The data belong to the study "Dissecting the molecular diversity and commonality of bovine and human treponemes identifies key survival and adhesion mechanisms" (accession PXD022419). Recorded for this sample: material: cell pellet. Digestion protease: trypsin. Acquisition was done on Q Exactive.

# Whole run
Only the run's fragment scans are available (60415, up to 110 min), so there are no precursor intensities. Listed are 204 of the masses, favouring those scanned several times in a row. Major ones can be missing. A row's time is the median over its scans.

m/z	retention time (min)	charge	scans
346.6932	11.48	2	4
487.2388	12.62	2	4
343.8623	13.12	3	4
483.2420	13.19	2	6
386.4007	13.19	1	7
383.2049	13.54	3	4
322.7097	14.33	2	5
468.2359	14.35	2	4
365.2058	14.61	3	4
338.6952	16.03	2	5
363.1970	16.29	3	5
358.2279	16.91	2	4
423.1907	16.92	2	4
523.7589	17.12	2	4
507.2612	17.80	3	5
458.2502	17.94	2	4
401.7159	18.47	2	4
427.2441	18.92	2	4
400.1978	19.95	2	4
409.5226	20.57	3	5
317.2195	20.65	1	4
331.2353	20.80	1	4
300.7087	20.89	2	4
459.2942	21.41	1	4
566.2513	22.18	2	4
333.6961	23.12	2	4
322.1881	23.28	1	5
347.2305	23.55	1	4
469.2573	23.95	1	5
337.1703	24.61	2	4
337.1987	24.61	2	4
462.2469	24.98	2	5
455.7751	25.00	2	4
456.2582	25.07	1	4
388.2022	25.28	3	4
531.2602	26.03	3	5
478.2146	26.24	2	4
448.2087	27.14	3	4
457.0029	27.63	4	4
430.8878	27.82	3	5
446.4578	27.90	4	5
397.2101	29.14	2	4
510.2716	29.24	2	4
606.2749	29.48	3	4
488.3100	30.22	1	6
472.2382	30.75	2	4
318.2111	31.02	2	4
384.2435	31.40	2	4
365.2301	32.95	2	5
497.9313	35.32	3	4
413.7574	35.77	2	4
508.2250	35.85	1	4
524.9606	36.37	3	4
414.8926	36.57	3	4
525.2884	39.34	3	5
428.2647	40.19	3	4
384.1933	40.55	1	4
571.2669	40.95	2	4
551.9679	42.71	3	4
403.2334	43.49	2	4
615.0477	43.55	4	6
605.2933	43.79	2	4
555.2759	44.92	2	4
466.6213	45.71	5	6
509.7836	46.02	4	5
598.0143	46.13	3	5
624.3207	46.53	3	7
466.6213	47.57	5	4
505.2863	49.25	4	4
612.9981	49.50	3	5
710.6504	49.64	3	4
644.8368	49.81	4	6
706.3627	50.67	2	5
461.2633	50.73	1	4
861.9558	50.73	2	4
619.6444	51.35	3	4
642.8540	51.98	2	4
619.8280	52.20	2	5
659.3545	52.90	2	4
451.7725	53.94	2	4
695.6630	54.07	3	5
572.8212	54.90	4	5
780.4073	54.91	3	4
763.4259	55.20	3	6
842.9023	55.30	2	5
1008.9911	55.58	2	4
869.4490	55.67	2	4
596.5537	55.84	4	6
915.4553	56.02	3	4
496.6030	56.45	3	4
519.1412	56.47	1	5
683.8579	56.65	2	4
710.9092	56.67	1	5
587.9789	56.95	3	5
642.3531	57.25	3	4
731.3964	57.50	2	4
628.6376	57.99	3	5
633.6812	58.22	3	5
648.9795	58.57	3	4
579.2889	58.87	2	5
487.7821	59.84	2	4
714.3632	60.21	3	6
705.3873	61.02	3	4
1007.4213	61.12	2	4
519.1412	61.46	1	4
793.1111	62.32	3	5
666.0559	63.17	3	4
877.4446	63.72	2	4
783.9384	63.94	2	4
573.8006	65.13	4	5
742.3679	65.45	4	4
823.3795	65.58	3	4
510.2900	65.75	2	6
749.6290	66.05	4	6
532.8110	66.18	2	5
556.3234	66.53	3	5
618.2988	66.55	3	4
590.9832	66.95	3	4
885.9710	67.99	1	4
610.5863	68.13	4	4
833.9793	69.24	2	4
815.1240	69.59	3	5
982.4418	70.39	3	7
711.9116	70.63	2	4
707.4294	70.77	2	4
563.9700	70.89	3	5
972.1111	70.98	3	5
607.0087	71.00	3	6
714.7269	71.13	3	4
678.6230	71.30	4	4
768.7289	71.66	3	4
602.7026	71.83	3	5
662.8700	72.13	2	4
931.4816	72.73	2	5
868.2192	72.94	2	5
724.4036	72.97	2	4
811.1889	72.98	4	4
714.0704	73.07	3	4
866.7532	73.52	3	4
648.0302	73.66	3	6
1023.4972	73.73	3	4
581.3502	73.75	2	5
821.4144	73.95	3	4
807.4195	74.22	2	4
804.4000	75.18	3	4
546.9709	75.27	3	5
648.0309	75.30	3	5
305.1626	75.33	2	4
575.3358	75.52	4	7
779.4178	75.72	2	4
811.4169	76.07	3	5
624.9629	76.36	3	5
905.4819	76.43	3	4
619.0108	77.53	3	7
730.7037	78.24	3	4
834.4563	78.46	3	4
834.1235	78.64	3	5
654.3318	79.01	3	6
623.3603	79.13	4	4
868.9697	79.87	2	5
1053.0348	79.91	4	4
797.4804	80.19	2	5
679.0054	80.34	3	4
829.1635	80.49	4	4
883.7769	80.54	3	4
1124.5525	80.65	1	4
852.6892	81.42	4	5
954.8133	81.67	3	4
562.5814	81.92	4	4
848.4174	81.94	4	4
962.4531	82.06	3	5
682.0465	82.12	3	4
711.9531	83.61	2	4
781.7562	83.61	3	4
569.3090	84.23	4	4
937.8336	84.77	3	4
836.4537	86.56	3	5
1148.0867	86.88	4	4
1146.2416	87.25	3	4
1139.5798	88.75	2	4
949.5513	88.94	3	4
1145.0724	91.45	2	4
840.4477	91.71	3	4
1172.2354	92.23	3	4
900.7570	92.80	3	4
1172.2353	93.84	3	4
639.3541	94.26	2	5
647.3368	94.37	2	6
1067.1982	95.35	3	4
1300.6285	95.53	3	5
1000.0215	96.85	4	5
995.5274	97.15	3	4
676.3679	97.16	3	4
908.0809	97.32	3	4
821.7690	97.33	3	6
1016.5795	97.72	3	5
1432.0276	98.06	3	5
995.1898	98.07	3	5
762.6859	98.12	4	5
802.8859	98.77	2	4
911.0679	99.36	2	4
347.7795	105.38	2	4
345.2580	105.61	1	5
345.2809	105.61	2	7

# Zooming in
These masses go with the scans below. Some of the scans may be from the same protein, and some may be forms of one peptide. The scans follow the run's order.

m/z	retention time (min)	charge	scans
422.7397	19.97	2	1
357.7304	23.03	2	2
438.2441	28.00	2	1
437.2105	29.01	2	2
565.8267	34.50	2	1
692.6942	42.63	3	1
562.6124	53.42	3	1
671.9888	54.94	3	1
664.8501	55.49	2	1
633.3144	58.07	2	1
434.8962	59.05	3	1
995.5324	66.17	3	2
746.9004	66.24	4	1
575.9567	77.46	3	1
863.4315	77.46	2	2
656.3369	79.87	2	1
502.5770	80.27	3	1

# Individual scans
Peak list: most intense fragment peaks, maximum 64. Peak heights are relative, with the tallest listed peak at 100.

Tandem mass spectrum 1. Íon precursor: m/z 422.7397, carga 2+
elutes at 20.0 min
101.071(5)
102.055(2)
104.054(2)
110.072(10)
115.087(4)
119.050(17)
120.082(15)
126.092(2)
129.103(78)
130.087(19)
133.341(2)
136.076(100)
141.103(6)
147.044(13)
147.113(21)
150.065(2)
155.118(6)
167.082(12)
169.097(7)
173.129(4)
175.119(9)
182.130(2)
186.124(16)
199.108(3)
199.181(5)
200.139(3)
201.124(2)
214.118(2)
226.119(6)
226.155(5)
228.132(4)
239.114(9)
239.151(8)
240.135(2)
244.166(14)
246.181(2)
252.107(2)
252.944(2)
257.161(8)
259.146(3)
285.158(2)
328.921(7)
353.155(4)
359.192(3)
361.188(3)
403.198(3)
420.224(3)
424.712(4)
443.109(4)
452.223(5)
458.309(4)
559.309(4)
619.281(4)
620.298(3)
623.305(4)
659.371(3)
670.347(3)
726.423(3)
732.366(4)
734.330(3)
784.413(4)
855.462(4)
Candidate: THNVFVK
Confidence in the match: 95%
From: Magnesium-importing ATPase (mgtA, A0A0B7GW35, Treponema phagedenis)
Peak labels: 147.113 y1, 246.181 y2, 239.114 b2, 353.155 b3, 452.223 b4, 129.103 y1-H2O, 130.087 y1-NH3, 110.072 Imm-H, 120.082 Imm-F

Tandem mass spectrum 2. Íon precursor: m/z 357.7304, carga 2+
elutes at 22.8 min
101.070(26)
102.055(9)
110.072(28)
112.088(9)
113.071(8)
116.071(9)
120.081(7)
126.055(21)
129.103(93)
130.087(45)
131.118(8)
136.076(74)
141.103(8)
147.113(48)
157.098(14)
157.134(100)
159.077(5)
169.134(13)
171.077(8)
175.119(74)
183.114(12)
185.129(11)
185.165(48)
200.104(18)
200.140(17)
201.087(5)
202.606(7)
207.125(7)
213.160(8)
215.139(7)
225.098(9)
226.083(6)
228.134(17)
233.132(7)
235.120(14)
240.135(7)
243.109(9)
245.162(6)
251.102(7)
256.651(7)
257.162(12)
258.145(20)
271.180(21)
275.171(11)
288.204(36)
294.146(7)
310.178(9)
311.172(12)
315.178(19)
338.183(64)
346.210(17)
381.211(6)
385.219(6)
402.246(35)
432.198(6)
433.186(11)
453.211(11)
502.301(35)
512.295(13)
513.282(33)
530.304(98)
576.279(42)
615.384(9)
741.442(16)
Candidate: VLGVAQK
Confidence in the match: 98%
From: Magnesium-importing ATPase (mgtA, A0A0B7GW35, Treponema phagedenis)
Peak labels: 147.113 y1, 275.171 y2, 346.210 y3, 502.301 y5, 615.384 y6, 213.160 b2, 129.103 y1-H2O, 130.087 y1-NH3, 257.162 y2-H2O, 258.145 y2-NH3, 185.165 a2, 101.070 Imm-Q

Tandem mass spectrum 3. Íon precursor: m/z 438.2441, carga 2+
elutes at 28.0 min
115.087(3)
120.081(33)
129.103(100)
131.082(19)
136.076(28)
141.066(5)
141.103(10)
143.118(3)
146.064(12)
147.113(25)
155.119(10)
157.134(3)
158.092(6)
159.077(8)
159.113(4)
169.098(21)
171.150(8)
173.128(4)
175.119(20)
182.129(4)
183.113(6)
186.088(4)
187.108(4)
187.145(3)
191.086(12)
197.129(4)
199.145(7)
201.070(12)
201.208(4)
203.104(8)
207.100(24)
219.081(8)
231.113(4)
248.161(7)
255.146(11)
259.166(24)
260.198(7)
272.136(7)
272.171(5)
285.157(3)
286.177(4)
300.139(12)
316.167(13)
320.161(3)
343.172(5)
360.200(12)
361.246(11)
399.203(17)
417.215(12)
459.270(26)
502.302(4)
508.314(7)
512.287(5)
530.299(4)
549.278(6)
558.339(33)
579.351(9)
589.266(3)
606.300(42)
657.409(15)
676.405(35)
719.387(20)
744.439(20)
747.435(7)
Candidate: MSVVVANR
Confidence in the match: 99%
From: Magnesium-importing ATPase (mgtA, A0A0B7GW35, Treponema phagedenis)
Peak labels: 175.119 y1, 360.200 y3, 459.270 y4, 558.339 y5, 657.409 y6, 744.439 y7, 219.081 b2, 417.215 b4, 158.092 y1-NH3, 272.136 y2-NH3, 343.172 y3-NH3, 201.070 b2-H2O, 300.139 b3-H2O, 399.203 b4-H2O, 191.086 a2, 285.157 int VAN, 286.177 int SVV
Looks chimeric with: KAPAFTLK, 2+, precursor 438.27. Ions: 147.113 y1, 260.198 y2, 361.246 y3, 508.314 y4, 579.351 y5, 676.405 y6

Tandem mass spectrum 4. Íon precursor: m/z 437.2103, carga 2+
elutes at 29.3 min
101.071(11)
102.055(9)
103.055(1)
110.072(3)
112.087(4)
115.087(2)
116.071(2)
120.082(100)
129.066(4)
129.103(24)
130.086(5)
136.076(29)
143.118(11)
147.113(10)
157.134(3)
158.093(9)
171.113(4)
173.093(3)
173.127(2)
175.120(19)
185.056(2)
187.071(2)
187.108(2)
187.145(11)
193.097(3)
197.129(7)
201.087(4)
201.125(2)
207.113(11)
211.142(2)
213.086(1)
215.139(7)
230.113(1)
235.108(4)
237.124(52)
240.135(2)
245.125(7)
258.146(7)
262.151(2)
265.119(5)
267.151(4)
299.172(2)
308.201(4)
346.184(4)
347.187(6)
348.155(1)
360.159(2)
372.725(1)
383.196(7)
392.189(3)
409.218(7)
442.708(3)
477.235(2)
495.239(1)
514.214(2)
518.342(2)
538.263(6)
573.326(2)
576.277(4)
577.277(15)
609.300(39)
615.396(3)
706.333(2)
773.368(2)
Candidate: TYAEFSR
Confidence in the match: 99%
From: DNA alkylation repair protein (TPHV1_40159, A0A0B7H134, Treponema phagedenis)
Peak labels: 175.120 y1, 262.151 y2, 409.218 y3, 538.263 y4, 609.300 y5, 265.119 b2, 158.093 y1-NH3, 245.125 y2-NH3, 392.189 y3-NH3, 237.124 a2, 173.093 int AE-CO, 201.087 int AE, 207.113 int YA-CO, 235.108 int YA, 348.155 int AEF, 102.055 Imm-E, 112.087 Imm-R-NH3, 120.082 Imm-F, 136.076 Imm-Y

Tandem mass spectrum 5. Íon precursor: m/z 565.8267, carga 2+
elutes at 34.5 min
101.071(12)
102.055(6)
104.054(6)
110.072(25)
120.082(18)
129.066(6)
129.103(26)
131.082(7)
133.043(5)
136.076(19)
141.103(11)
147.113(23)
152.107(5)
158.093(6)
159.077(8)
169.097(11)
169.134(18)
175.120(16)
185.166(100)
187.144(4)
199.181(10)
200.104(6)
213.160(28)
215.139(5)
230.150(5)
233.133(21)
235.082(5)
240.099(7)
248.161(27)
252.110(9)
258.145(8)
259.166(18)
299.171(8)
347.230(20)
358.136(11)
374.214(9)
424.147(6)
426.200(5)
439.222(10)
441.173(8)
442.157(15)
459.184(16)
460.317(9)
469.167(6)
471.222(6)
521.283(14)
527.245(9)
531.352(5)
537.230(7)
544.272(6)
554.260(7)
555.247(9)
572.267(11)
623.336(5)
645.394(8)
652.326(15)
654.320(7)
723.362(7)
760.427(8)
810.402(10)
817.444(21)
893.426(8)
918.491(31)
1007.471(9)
Candidate: VLTGDNALVTK
Confidence in the match: 99%
From: Magnesium-importing ATPase (mgtA, A0A0B7GW35, Treponema phagedenis)
Peak labels: 147.113 y1, 248.161 y2, 347.230 y3, 460.317 y4, 531.352 y5, 645.394 y6, 760.427 y7, 817.444 y8, 918.491 y9, 213.160 b2, 129.103 y1-H2O, 230.150 y2-H2O, 185.166 a2, 299.171 int NAL, 358.136 int GDNA
Looks chimeric with: M[Oxidation]IINHNM[Oxidation]SAMFAQR, 3+, precursor 565.93. Ions: 175.120 y1, 374.214 b3, 521.283 y4, 652.326 y5, 723.362 y6

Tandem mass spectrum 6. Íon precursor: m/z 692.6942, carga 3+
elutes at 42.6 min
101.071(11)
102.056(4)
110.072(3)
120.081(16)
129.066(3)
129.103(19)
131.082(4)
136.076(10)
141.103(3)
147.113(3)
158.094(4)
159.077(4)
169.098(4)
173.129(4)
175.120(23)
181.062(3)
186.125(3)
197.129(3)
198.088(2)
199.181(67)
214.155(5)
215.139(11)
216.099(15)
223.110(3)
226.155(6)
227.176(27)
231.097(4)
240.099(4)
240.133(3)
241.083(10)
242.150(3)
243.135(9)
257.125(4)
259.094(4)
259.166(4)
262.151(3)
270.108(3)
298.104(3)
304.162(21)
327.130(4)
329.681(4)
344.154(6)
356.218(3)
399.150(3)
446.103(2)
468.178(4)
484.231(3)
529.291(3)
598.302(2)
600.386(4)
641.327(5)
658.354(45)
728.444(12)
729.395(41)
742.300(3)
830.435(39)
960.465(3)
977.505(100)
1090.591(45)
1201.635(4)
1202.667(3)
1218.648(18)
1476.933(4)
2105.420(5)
Candidate: ILEEGTSQQIFTAPKEER
Confidence in the match: 99%
From: Amino acid ABC transporter ATP-binding protein (FUT82_03690, A0AAE6IRY5, Treponema phagedenis)
Peak labels: 175.120 y1, 304.162 y2, 658.354 y5, 329.681 y5++, 729.395 y6, 830.435 y7, 977.505 y8, 1090.591 y9, 1218.648 y10, 227.176 b2, 356.218 b3, 158.094 y1-NH3, 641.327 y5-NH3, 1201.635 y10-NH3, 199.181 a2, 131.082 int GT-CO, 141.103 int AP-CO, 159.077 int GT, 169.098 int AP, 198.088 int SQ-H2O, 214.155 int QI-CO, 215.139 int LE-CO, 216.099 int SQ, 226.155 int PK, 231.097 int EE-CO, 241.083 int EE-H2O, 242.150 int QI, 243.135 int LE, 257.125 int QQ, 259.094 int EE, 344.154 int SQQ, 101.071 Imm-Q, 102.056 Imm-E, 120.081 Imm-F

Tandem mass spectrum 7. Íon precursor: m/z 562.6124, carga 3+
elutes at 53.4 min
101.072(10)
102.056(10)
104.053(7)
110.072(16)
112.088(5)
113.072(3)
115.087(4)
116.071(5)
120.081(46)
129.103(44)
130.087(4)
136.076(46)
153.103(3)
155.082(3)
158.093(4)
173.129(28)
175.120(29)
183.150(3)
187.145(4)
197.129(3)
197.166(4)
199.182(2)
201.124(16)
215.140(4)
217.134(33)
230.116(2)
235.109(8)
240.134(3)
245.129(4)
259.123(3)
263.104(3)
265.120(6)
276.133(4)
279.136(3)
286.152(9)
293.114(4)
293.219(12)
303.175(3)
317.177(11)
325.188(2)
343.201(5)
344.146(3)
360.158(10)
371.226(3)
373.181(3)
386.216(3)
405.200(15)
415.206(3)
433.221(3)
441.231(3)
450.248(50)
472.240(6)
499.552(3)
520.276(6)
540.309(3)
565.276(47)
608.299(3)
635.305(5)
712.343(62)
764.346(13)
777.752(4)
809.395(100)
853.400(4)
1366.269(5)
Candidate: YEKVDEIPFDFQR
Confidence in the match: 99%
From: Magnesium-importing ATPase (mgtA, A0A0B7GW35, Treponema phagedenis)
Peak labels: 175.120 y1, 303.175 y2, 450.248 y3, 565.276 y4, 712.343 y5, 809.395 y6, 405.200 y6++, 293.114 b2, 520.276 b4, 635.305 b5, 764.346 b6, 158.093 y1-NH3, 286.152 y2-NH3, 433.221 y3-NH3, 265.120 a2, 217.134 int PF-CO, 235.109 int FD-CO, 245.129 int PF, 263.104 int FD, 276.133 int FQ, 343.201 int KVD, 344.146 int VDE, 360.158 int PFD, 472.240 int EKVD, 101.072 Imm-Q, 102.056 Imm-E, 112.088 Imm-R-NH3, 120.081 Imm-F, 136.076 Imm-Y

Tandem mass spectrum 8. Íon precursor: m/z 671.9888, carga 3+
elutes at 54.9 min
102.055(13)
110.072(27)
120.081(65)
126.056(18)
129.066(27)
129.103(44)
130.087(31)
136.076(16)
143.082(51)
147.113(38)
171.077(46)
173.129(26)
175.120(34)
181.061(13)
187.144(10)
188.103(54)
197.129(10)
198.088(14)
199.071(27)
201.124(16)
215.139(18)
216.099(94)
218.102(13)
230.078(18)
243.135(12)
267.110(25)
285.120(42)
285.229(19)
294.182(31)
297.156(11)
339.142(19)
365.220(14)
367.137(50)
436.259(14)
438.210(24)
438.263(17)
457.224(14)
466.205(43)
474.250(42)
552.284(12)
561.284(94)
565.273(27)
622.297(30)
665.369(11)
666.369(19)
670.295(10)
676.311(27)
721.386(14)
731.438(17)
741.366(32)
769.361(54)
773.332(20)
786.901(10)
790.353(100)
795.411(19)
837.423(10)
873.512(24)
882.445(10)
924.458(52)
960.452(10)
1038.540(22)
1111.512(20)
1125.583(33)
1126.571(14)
Candidate: DGGHVVGFLGDGINDSPAMR
Confidence in the match: 99%
From: Magnesium-importing ATPase (mgtA, A0A0B7GW35, Treponema phagedenis)
Peak labels: 175.120 y1, 474.250 y4, 561.284 y5, 676.311 y6, 790.353 y7, 960.452 y9, 230.078 b3, 367.137 b4, 466.205 b5, 565.273 b6, 622.297 b7, 769.361 b8, 882.445 b9, 1111.512 b12, 457.224 y4-NH3, 773.332 y7-NH3, 339.142 a4, 438.210 a5, 741.366 a8, 110.072 Imm-H, 120.081 Imm-F

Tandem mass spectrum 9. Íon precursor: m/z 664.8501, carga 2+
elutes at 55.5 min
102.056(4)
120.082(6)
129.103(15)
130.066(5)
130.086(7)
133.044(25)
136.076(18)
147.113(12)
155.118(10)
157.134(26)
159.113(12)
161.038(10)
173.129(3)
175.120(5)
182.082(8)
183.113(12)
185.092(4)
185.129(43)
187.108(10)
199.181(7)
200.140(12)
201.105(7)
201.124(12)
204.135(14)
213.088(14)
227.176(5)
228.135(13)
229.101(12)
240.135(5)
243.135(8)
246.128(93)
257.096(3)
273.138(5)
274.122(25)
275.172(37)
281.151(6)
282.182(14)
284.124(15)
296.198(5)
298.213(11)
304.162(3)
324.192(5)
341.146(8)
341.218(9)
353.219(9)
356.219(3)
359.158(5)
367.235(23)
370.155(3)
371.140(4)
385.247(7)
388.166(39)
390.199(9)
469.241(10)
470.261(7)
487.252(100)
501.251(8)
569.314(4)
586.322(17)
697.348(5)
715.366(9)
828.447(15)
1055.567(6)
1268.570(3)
Candidate: C[Carbamidomethyl]LNLLEVPDAGK
Confidence in the match: 99%
From: Amino acid ABC transporter ATP-binding protein (FUT82_03690, A0AAE6IRY5, Treponema phagedenis)
Peak labels: 147.113 y1, 204.135 y2, 275.172 y3, 390.199 y4, 487.252 y5, 586.322 y6, 715.366 y7, 828.447 y8, 1055.567 y10, 274.122 b2, 388.166 b3, 501.251 b4, 129.103 y1-H2O, 130.086 y1-NH3, 187.108 y2-NH3, 469.241 y5-H2O, 697.348 y7-H2O, 370.155 b3-H2O, 371.140 b3-NH3, 133.044 a1, 246.128 a2, 185.092 int PD-CO, 199.181 int LL-CO, 200.140 int LN-CO, 213.088 int PD, 227.176 int LL, 228.135 int LN, 243.135 int LE, 284.124 int PDA, 341.146 int PDAG, 341.218 int LNL, 356.219 int LLE, 470.261 int NLLE, 102.056 Imm-E

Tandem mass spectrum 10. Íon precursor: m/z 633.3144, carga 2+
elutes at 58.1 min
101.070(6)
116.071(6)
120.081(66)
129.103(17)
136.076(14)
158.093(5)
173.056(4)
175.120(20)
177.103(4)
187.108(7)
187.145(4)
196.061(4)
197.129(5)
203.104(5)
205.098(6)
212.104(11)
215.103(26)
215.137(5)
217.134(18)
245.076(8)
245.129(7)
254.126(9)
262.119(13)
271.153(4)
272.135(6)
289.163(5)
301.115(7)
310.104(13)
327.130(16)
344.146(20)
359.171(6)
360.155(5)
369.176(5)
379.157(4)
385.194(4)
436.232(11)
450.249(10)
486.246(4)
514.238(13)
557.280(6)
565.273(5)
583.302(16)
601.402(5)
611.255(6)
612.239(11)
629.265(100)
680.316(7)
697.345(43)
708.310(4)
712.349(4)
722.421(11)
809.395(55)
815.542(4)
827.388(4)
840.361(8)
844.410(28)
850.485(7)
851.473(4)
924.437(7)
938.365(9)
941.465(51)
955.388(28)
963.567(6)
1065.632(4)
Relative to scan 7, the neutral mass is about 420.20 Da lighter. The peaks in common include that scan's y1, y3, y4, y5 and y6. Moved by the same mass: scan 7's b5 to 215.103 (b2 here), b6 to 344.146 (b3 here).
Candidate: VDEIPFDFQR
Confidence in the match: 99%
From: Magnesium-importing ATPase (mgtA, A0A0B7GW35, Treponema phagedenis)
Peak labels: 175.120 y1, 450.249 y3, 565.273 y4, 712.349 y5, 809.395 y6, 215.103 b2, 344.146 b3, 158.093 y1-NH3, 187.108 a2, 360.155 int PFD, 101.070 Imm-Q, 120.081 Imm-F
Looks chimeric with: NRNEDPNDPFNFFNR, 3+, precursor 632.62. Ions: 271.153 b2, 289.163 y2, 385.194 b3, 436.232 y3, 514.238 b4, 583.302 y4, 629.265 b5, 697.345 y5, 840.361 b7, 844.410 y6, 941.465 y7, 955.388 b8

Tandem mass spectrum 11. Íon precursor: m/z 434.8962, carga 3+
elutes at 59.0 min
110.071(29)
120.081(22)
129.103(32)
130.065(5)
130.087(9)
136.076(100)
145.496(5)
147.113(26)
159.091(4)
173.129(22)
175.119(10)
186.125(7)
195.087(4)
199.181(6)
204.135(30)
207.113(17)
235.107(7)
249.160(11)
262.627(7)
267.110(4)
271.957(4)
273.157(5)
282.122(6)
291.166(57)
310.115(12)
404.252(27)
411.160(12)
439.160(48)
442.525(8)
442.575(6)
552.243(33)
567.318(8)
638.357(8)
Candidate: N[Deamidated]GHEILAYLSGK
Confidence in the match: 98%
From: Translation initiation factor IF-1 (infA, A0A0B7GUT3, Treponema phagedenis)
Peak labels: 147.113 y1, 204.135 y2, 291.166 y3, 404.252 y4, 567.318 y5, 638.357 y6, 310.115 b3, 439.160 b4, 552.243 b5, 129.103 y1-H2O, 130.087 y1-NH3, 186.125 y2-H2O, 273.157 y3-H2O, 282.122 a3, 195.087 int GH, 207.113 int AY-CO, 235.107 int AY, 267.110 int HE, 110.071 Imm-H, 136.076 Imm-Y

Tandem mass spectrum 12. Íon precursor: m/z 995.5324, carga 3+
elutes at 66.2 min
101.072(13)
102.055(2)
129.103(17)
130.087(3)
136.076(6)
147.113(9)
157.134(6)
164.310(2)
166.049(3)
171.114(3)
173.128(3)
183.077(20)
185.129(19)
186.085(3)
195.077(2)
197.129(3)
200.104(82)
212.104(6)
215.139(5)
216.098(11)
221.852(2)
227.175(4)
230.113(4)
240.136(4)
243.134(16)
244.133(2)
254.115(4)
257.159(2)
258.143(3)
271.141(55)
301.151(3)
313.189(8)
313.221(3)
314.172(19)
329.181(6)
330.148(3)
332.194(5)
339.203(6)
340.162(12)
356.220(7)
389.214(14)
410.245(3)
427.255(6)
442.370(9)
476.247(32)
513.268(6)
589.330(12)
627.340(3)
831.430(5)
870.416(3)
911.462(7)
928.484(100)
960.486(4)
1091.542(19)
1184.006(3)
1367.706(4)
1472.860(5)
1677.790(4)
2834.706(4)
Candidate: AQALELLSQIGLADKENVYPNQLSGGQK
Confidence in the match: 90%
From: Amino acid ABC transporter ATP-binding protein (FUT82_03690, A0AAE6IRY5, Treponema phagedenis)
Peak labels: 147.113 y1, 332.194 y3, 389.214 y4, 476.247 y5, 589.330 y6, 831.430 y8, 928.484 y9, 1091.542 y10, 200.104 b2, 271.141 b3, 513.268 b5, 129.103 y1-H2O, 130.087 y1-NH3, 257.159 y2-H2O, 258.143 y2-NH3, 230.113 y5-NH3++, 911.462 y9-NH3, 183.077 b2-NH3, 254.115 b3-NH3, 157.134 int AL-CO, 171.114 int IG, 185.129 int AL, 186.085 int GQ, 212.104 int PN, 215.139 int LE-CO, 216.098 int SQ, 227.175 int LL, 243.134 int LE, 313.189 int QAL, 314.172 int ALE, 329.181 int LSQ, 340.162 int PNQ, 356.220 int LEL, 427.255 int ALEL, 101.072 Imm-Q, 102.055 Imm-E, 136.076 Imm-Y

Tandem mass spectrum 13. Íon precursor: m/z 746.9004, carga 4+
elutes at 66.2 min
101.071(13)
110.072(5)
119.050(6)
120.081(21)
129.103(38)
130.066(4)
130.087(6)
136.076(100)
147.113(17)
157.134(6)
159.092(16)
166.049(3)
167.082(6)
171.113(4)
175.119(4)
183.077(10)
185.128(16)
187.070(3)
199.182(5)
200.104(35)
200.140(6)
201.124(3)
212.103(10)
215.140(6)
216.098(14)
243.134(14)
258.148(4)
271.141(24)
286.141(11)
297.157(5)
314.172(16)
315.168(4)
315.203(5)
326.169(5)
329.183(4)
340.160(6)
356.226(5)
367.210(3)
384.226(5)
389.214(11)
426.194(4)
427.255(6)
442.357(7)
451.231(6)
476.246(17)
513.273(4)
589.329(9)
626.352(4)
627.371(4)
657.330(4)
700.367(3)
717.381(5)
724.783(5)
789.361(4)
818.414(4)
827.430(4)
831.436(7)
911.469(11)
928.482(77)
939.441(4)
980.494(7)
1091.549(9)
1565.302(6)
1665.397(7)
Same neutral mass as scan 12, at another charge and at about the same time. Shared peaks include scan 12's b5, y1, y4, y5, y6, y8, y9 and y10.
Candidate: AQALELLSQIGLADKENVYPNQLSGGQK
Confidence in the match: 90%
From: Amino acid ABC transporter ATP-binding protein (FUT82_03690, A0AAE6IRY5, Treponema phagedenis)
Peak labels: 147.113 y1, 389.214 y4, 476.246 y5, 589.329 y6, 717.381 y7, 831.436 y8, 928.482 y9, 1091.549 y10, 200.104 b2, 271.141 b3, 384.226 b4, 513.273 b5, 626.352 b6, 129.103 y1-H2O, 130.087 y1-NH3, 258.148 y2-NH3, 315.168 y3-NH3, 700.367 y7-NH3, 911.469 y9-NH3, 183.077 b2-NH3, 157.134 int AL-CO, 171.113 int IG, 185.128 int AL, 187.070 int AD, 201.124 int LS, 212.103 int PN, 215.140 int LE-CO, 216.098 int SQ, 243.134 int LE, 314.172 int ALE, 329.183 int LSQ, 340.160 int PNQ, 427.255 int ALEL, 101.071 Imm-Q, 136.076 Imm-Y

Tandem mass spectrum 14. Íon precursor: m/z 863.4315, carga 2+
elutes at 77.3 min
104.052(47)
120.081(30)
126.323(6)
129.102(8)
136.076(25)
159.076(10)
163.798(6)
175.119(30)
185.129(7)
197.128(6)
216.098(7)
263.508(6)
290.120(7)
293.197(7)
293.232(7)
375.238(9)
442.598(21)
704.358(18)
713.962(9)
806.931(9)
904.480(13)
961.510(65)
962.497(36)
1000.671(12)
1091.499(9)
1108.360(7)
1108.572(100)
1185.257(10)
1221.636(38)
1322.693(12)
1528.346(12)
Candidate: TGMNTLFGSIAEELSR
Confidence in the match: 99%
From: Magnesium-importing ATPase (mgtA, A0A0B7GW35, Treponema phagedenis)
Peak labels: 175.119 y1, 375.238 y3, 704.358 y6, 904.480 y8, 961.510 y9, 1108.572 y10, 1221.636 y11, 1322.693 y12, 159.076 b2, 290.120 b3, 185.129 int IA, 216.098 int NT, 104.052 Imm-M, 120.081 Imm-F

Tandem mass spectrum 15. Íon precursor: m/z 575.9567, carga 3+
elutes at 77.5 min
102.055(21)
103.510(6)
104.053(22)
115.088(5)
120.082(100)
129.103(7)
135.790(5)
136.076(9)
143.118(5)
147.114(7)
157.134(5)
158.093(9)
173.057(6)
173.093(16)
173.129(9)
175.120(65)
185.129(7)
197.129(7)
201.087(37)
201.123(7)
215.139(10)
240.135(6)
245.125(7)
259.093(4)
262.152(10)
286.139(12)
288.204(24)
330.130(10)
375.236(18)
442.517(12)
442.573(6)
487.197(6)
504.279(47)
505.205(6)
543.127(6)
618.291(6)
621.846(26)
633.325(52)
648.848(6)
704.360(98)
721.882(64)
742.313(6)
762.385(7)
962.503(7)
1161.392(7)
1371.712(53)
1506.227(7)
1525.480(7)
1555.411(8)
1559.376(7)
The same neutral mass as scan 14, at another charge and at about the same time. Shared peaks include that scan's y1, y3 and y6.
Candidate: TGMNTLFGSIAEELSR
Confidence in the match: 99%
From: Magnesium-importing ATPase (mgtA, A0A0B7GW35, Treponema phagedenis)
Peak labels: 175.120 y1, 262.152 y2, 375.236 y3, 504.279 y4, 633.325 y5, 704.360 y6, 505.205 b5, 618.291 b6, 158.093 y1-NH3, 245.125 y2-NH3, 487.197 b5-H2O, 157.134 int IA-CO, 173.093 int AE-CO, 173.129 int SI-CO, 185.129 int IA, 197.129 int TL-H2O, 201.087 int AE, 201.123 int SI, 215.139 int TL, 259.093 int EE, 330.130 int AEE, 102.055 Imm-E, 104.053 Imm-M, 120.082 Imm-F

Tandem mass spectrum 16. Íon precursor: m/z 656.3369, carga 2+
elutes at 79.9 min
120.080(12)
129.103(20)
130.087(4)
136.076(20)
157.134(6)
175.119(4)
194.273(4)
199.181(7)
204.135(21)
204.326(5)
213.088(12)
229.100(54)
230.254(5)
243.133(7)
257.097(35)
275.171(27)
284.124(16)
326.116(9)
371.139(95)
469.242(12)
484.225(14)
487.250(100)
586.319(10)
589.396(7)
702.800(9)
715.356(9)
Against scan 9, the neutral mass is about 17.03 Da lighter. Recurring here: scan 9's y2, y3, y5, y6 and y7. Moved by the same mass: that scan's b2 to 257.097, b3 to 371.139, b4 to 484.225.
Candidate: C[Pyro-carbamidomethyl]LNLLEVPDAGK
Confidence in the match: 75%
From: Amino acid ABC transporter ATP-binding protein (FUT82_03690, A0AAE6IRY5, Treponema phagedenis), if the peptide is right
Peak labels: 204.135 y2, 275.171 y3, 487.250 y5, 586.319 y6, 715.356 y7, 257.097 b2, 371.139 b3, 484.225 b4, 129.103 y1-H2O, 130.087 y1-NH3, 469.242 y5-H2O, 229.100 a2, 213.088 int PD, 243.133 int LE, 284.124 int PDA

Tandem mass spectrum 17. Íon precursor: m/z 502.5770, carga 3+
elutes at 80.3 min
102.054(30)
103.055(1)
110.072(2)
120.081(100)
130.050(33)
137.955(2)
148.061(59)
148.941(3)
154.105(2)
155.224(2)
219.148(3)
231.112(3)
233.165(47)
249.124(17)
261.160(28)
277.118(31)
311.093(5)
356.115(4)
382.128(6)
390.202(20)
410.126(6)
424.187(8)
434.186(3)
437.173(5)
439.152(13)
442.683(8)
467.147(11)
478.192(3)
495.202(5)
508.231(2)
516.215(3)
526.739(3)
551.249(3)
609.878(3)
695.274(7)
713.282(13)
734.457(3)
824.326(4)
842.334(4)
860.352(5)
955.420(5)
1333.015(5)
Candidate: no reliable match

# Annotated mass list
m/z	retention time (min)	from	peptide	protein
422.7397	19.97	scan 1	THNVFVK	mgtA
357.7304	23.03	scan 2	VLGVAQK	mgtA
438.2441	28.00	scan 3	MSVVVANR	mgtA
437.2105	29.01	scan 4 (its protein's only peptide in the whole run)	TYAEFSR	DNA alkylation repair protein (A0A0B7H134) (rests on one peptide)
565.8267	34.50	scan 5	VLTGDNALVTK	mgtA
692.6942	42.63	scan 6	ILEEGTSQQIFTAPKEER	Amino acid ABC transporter ATP-binding protein (A0AAE6IRY5)
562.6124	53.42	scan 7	YEKVDEIPFDFQR	mgtA
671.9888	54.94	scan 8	DGGHVVGFLGDGINDSPAMR	mgtA
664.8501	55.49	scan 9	C[Carbamidomethyl]LNLLEVPDAGK	Amino acid ABC transporter ATP-binding protein (A0AAE6IRY5)
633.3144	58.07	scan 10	VDEIPFDFQR	mgtA
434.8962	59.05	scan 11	N[Deamidated]GHEILAYLSGK	infA
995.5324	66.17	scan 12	AQALELLSQIGLADKENVYPNQLSGGQK	Amino acid ABC transporter ATP-binding protein (A0AAE6IRY5)
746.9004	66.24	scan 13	AQALELLSQIGLADKENVYPNQLSGGQK	Amino acid ABC transporter ATP-binding protein (A0AAE6IRY5)
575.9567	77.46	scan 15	TGMNTLFGSIAEELSR	mgtA
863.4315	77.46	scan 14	TGMNTLFGSIAEELSR	mgtA
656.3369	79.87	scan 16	C[Pyro-carbamidomethyl]LNLLEVPDAGK (uncertain)	Amino acid ABC transporter ATP-binding protein (A0AAE6IRY5), if the peptide is right
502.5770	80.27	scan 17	not assigned	-

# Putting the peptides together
- Scans 1, 2, 3, 5, 7, 8, 10, 14 and 15: 8 peptides of Magnesium-importing ATPase (mgtA, A0A0B7GW35, Treponema phagedenis). These scans cover residues 67-82, 244-256, 259-266, 319-325, 374-384, 417-423 and 438-457 of its 719 residues.
- Scans 6, 9, 12 and 13: 3 peptides of Amino acid ABC transporter ATP-binding protein (FUT82_03690, A0AAE6IRY5, Treponema phagedenis). These scans cover residues 46-57, 119-146 and 218-235 of its 245 residues. Scan 16 may belong here too.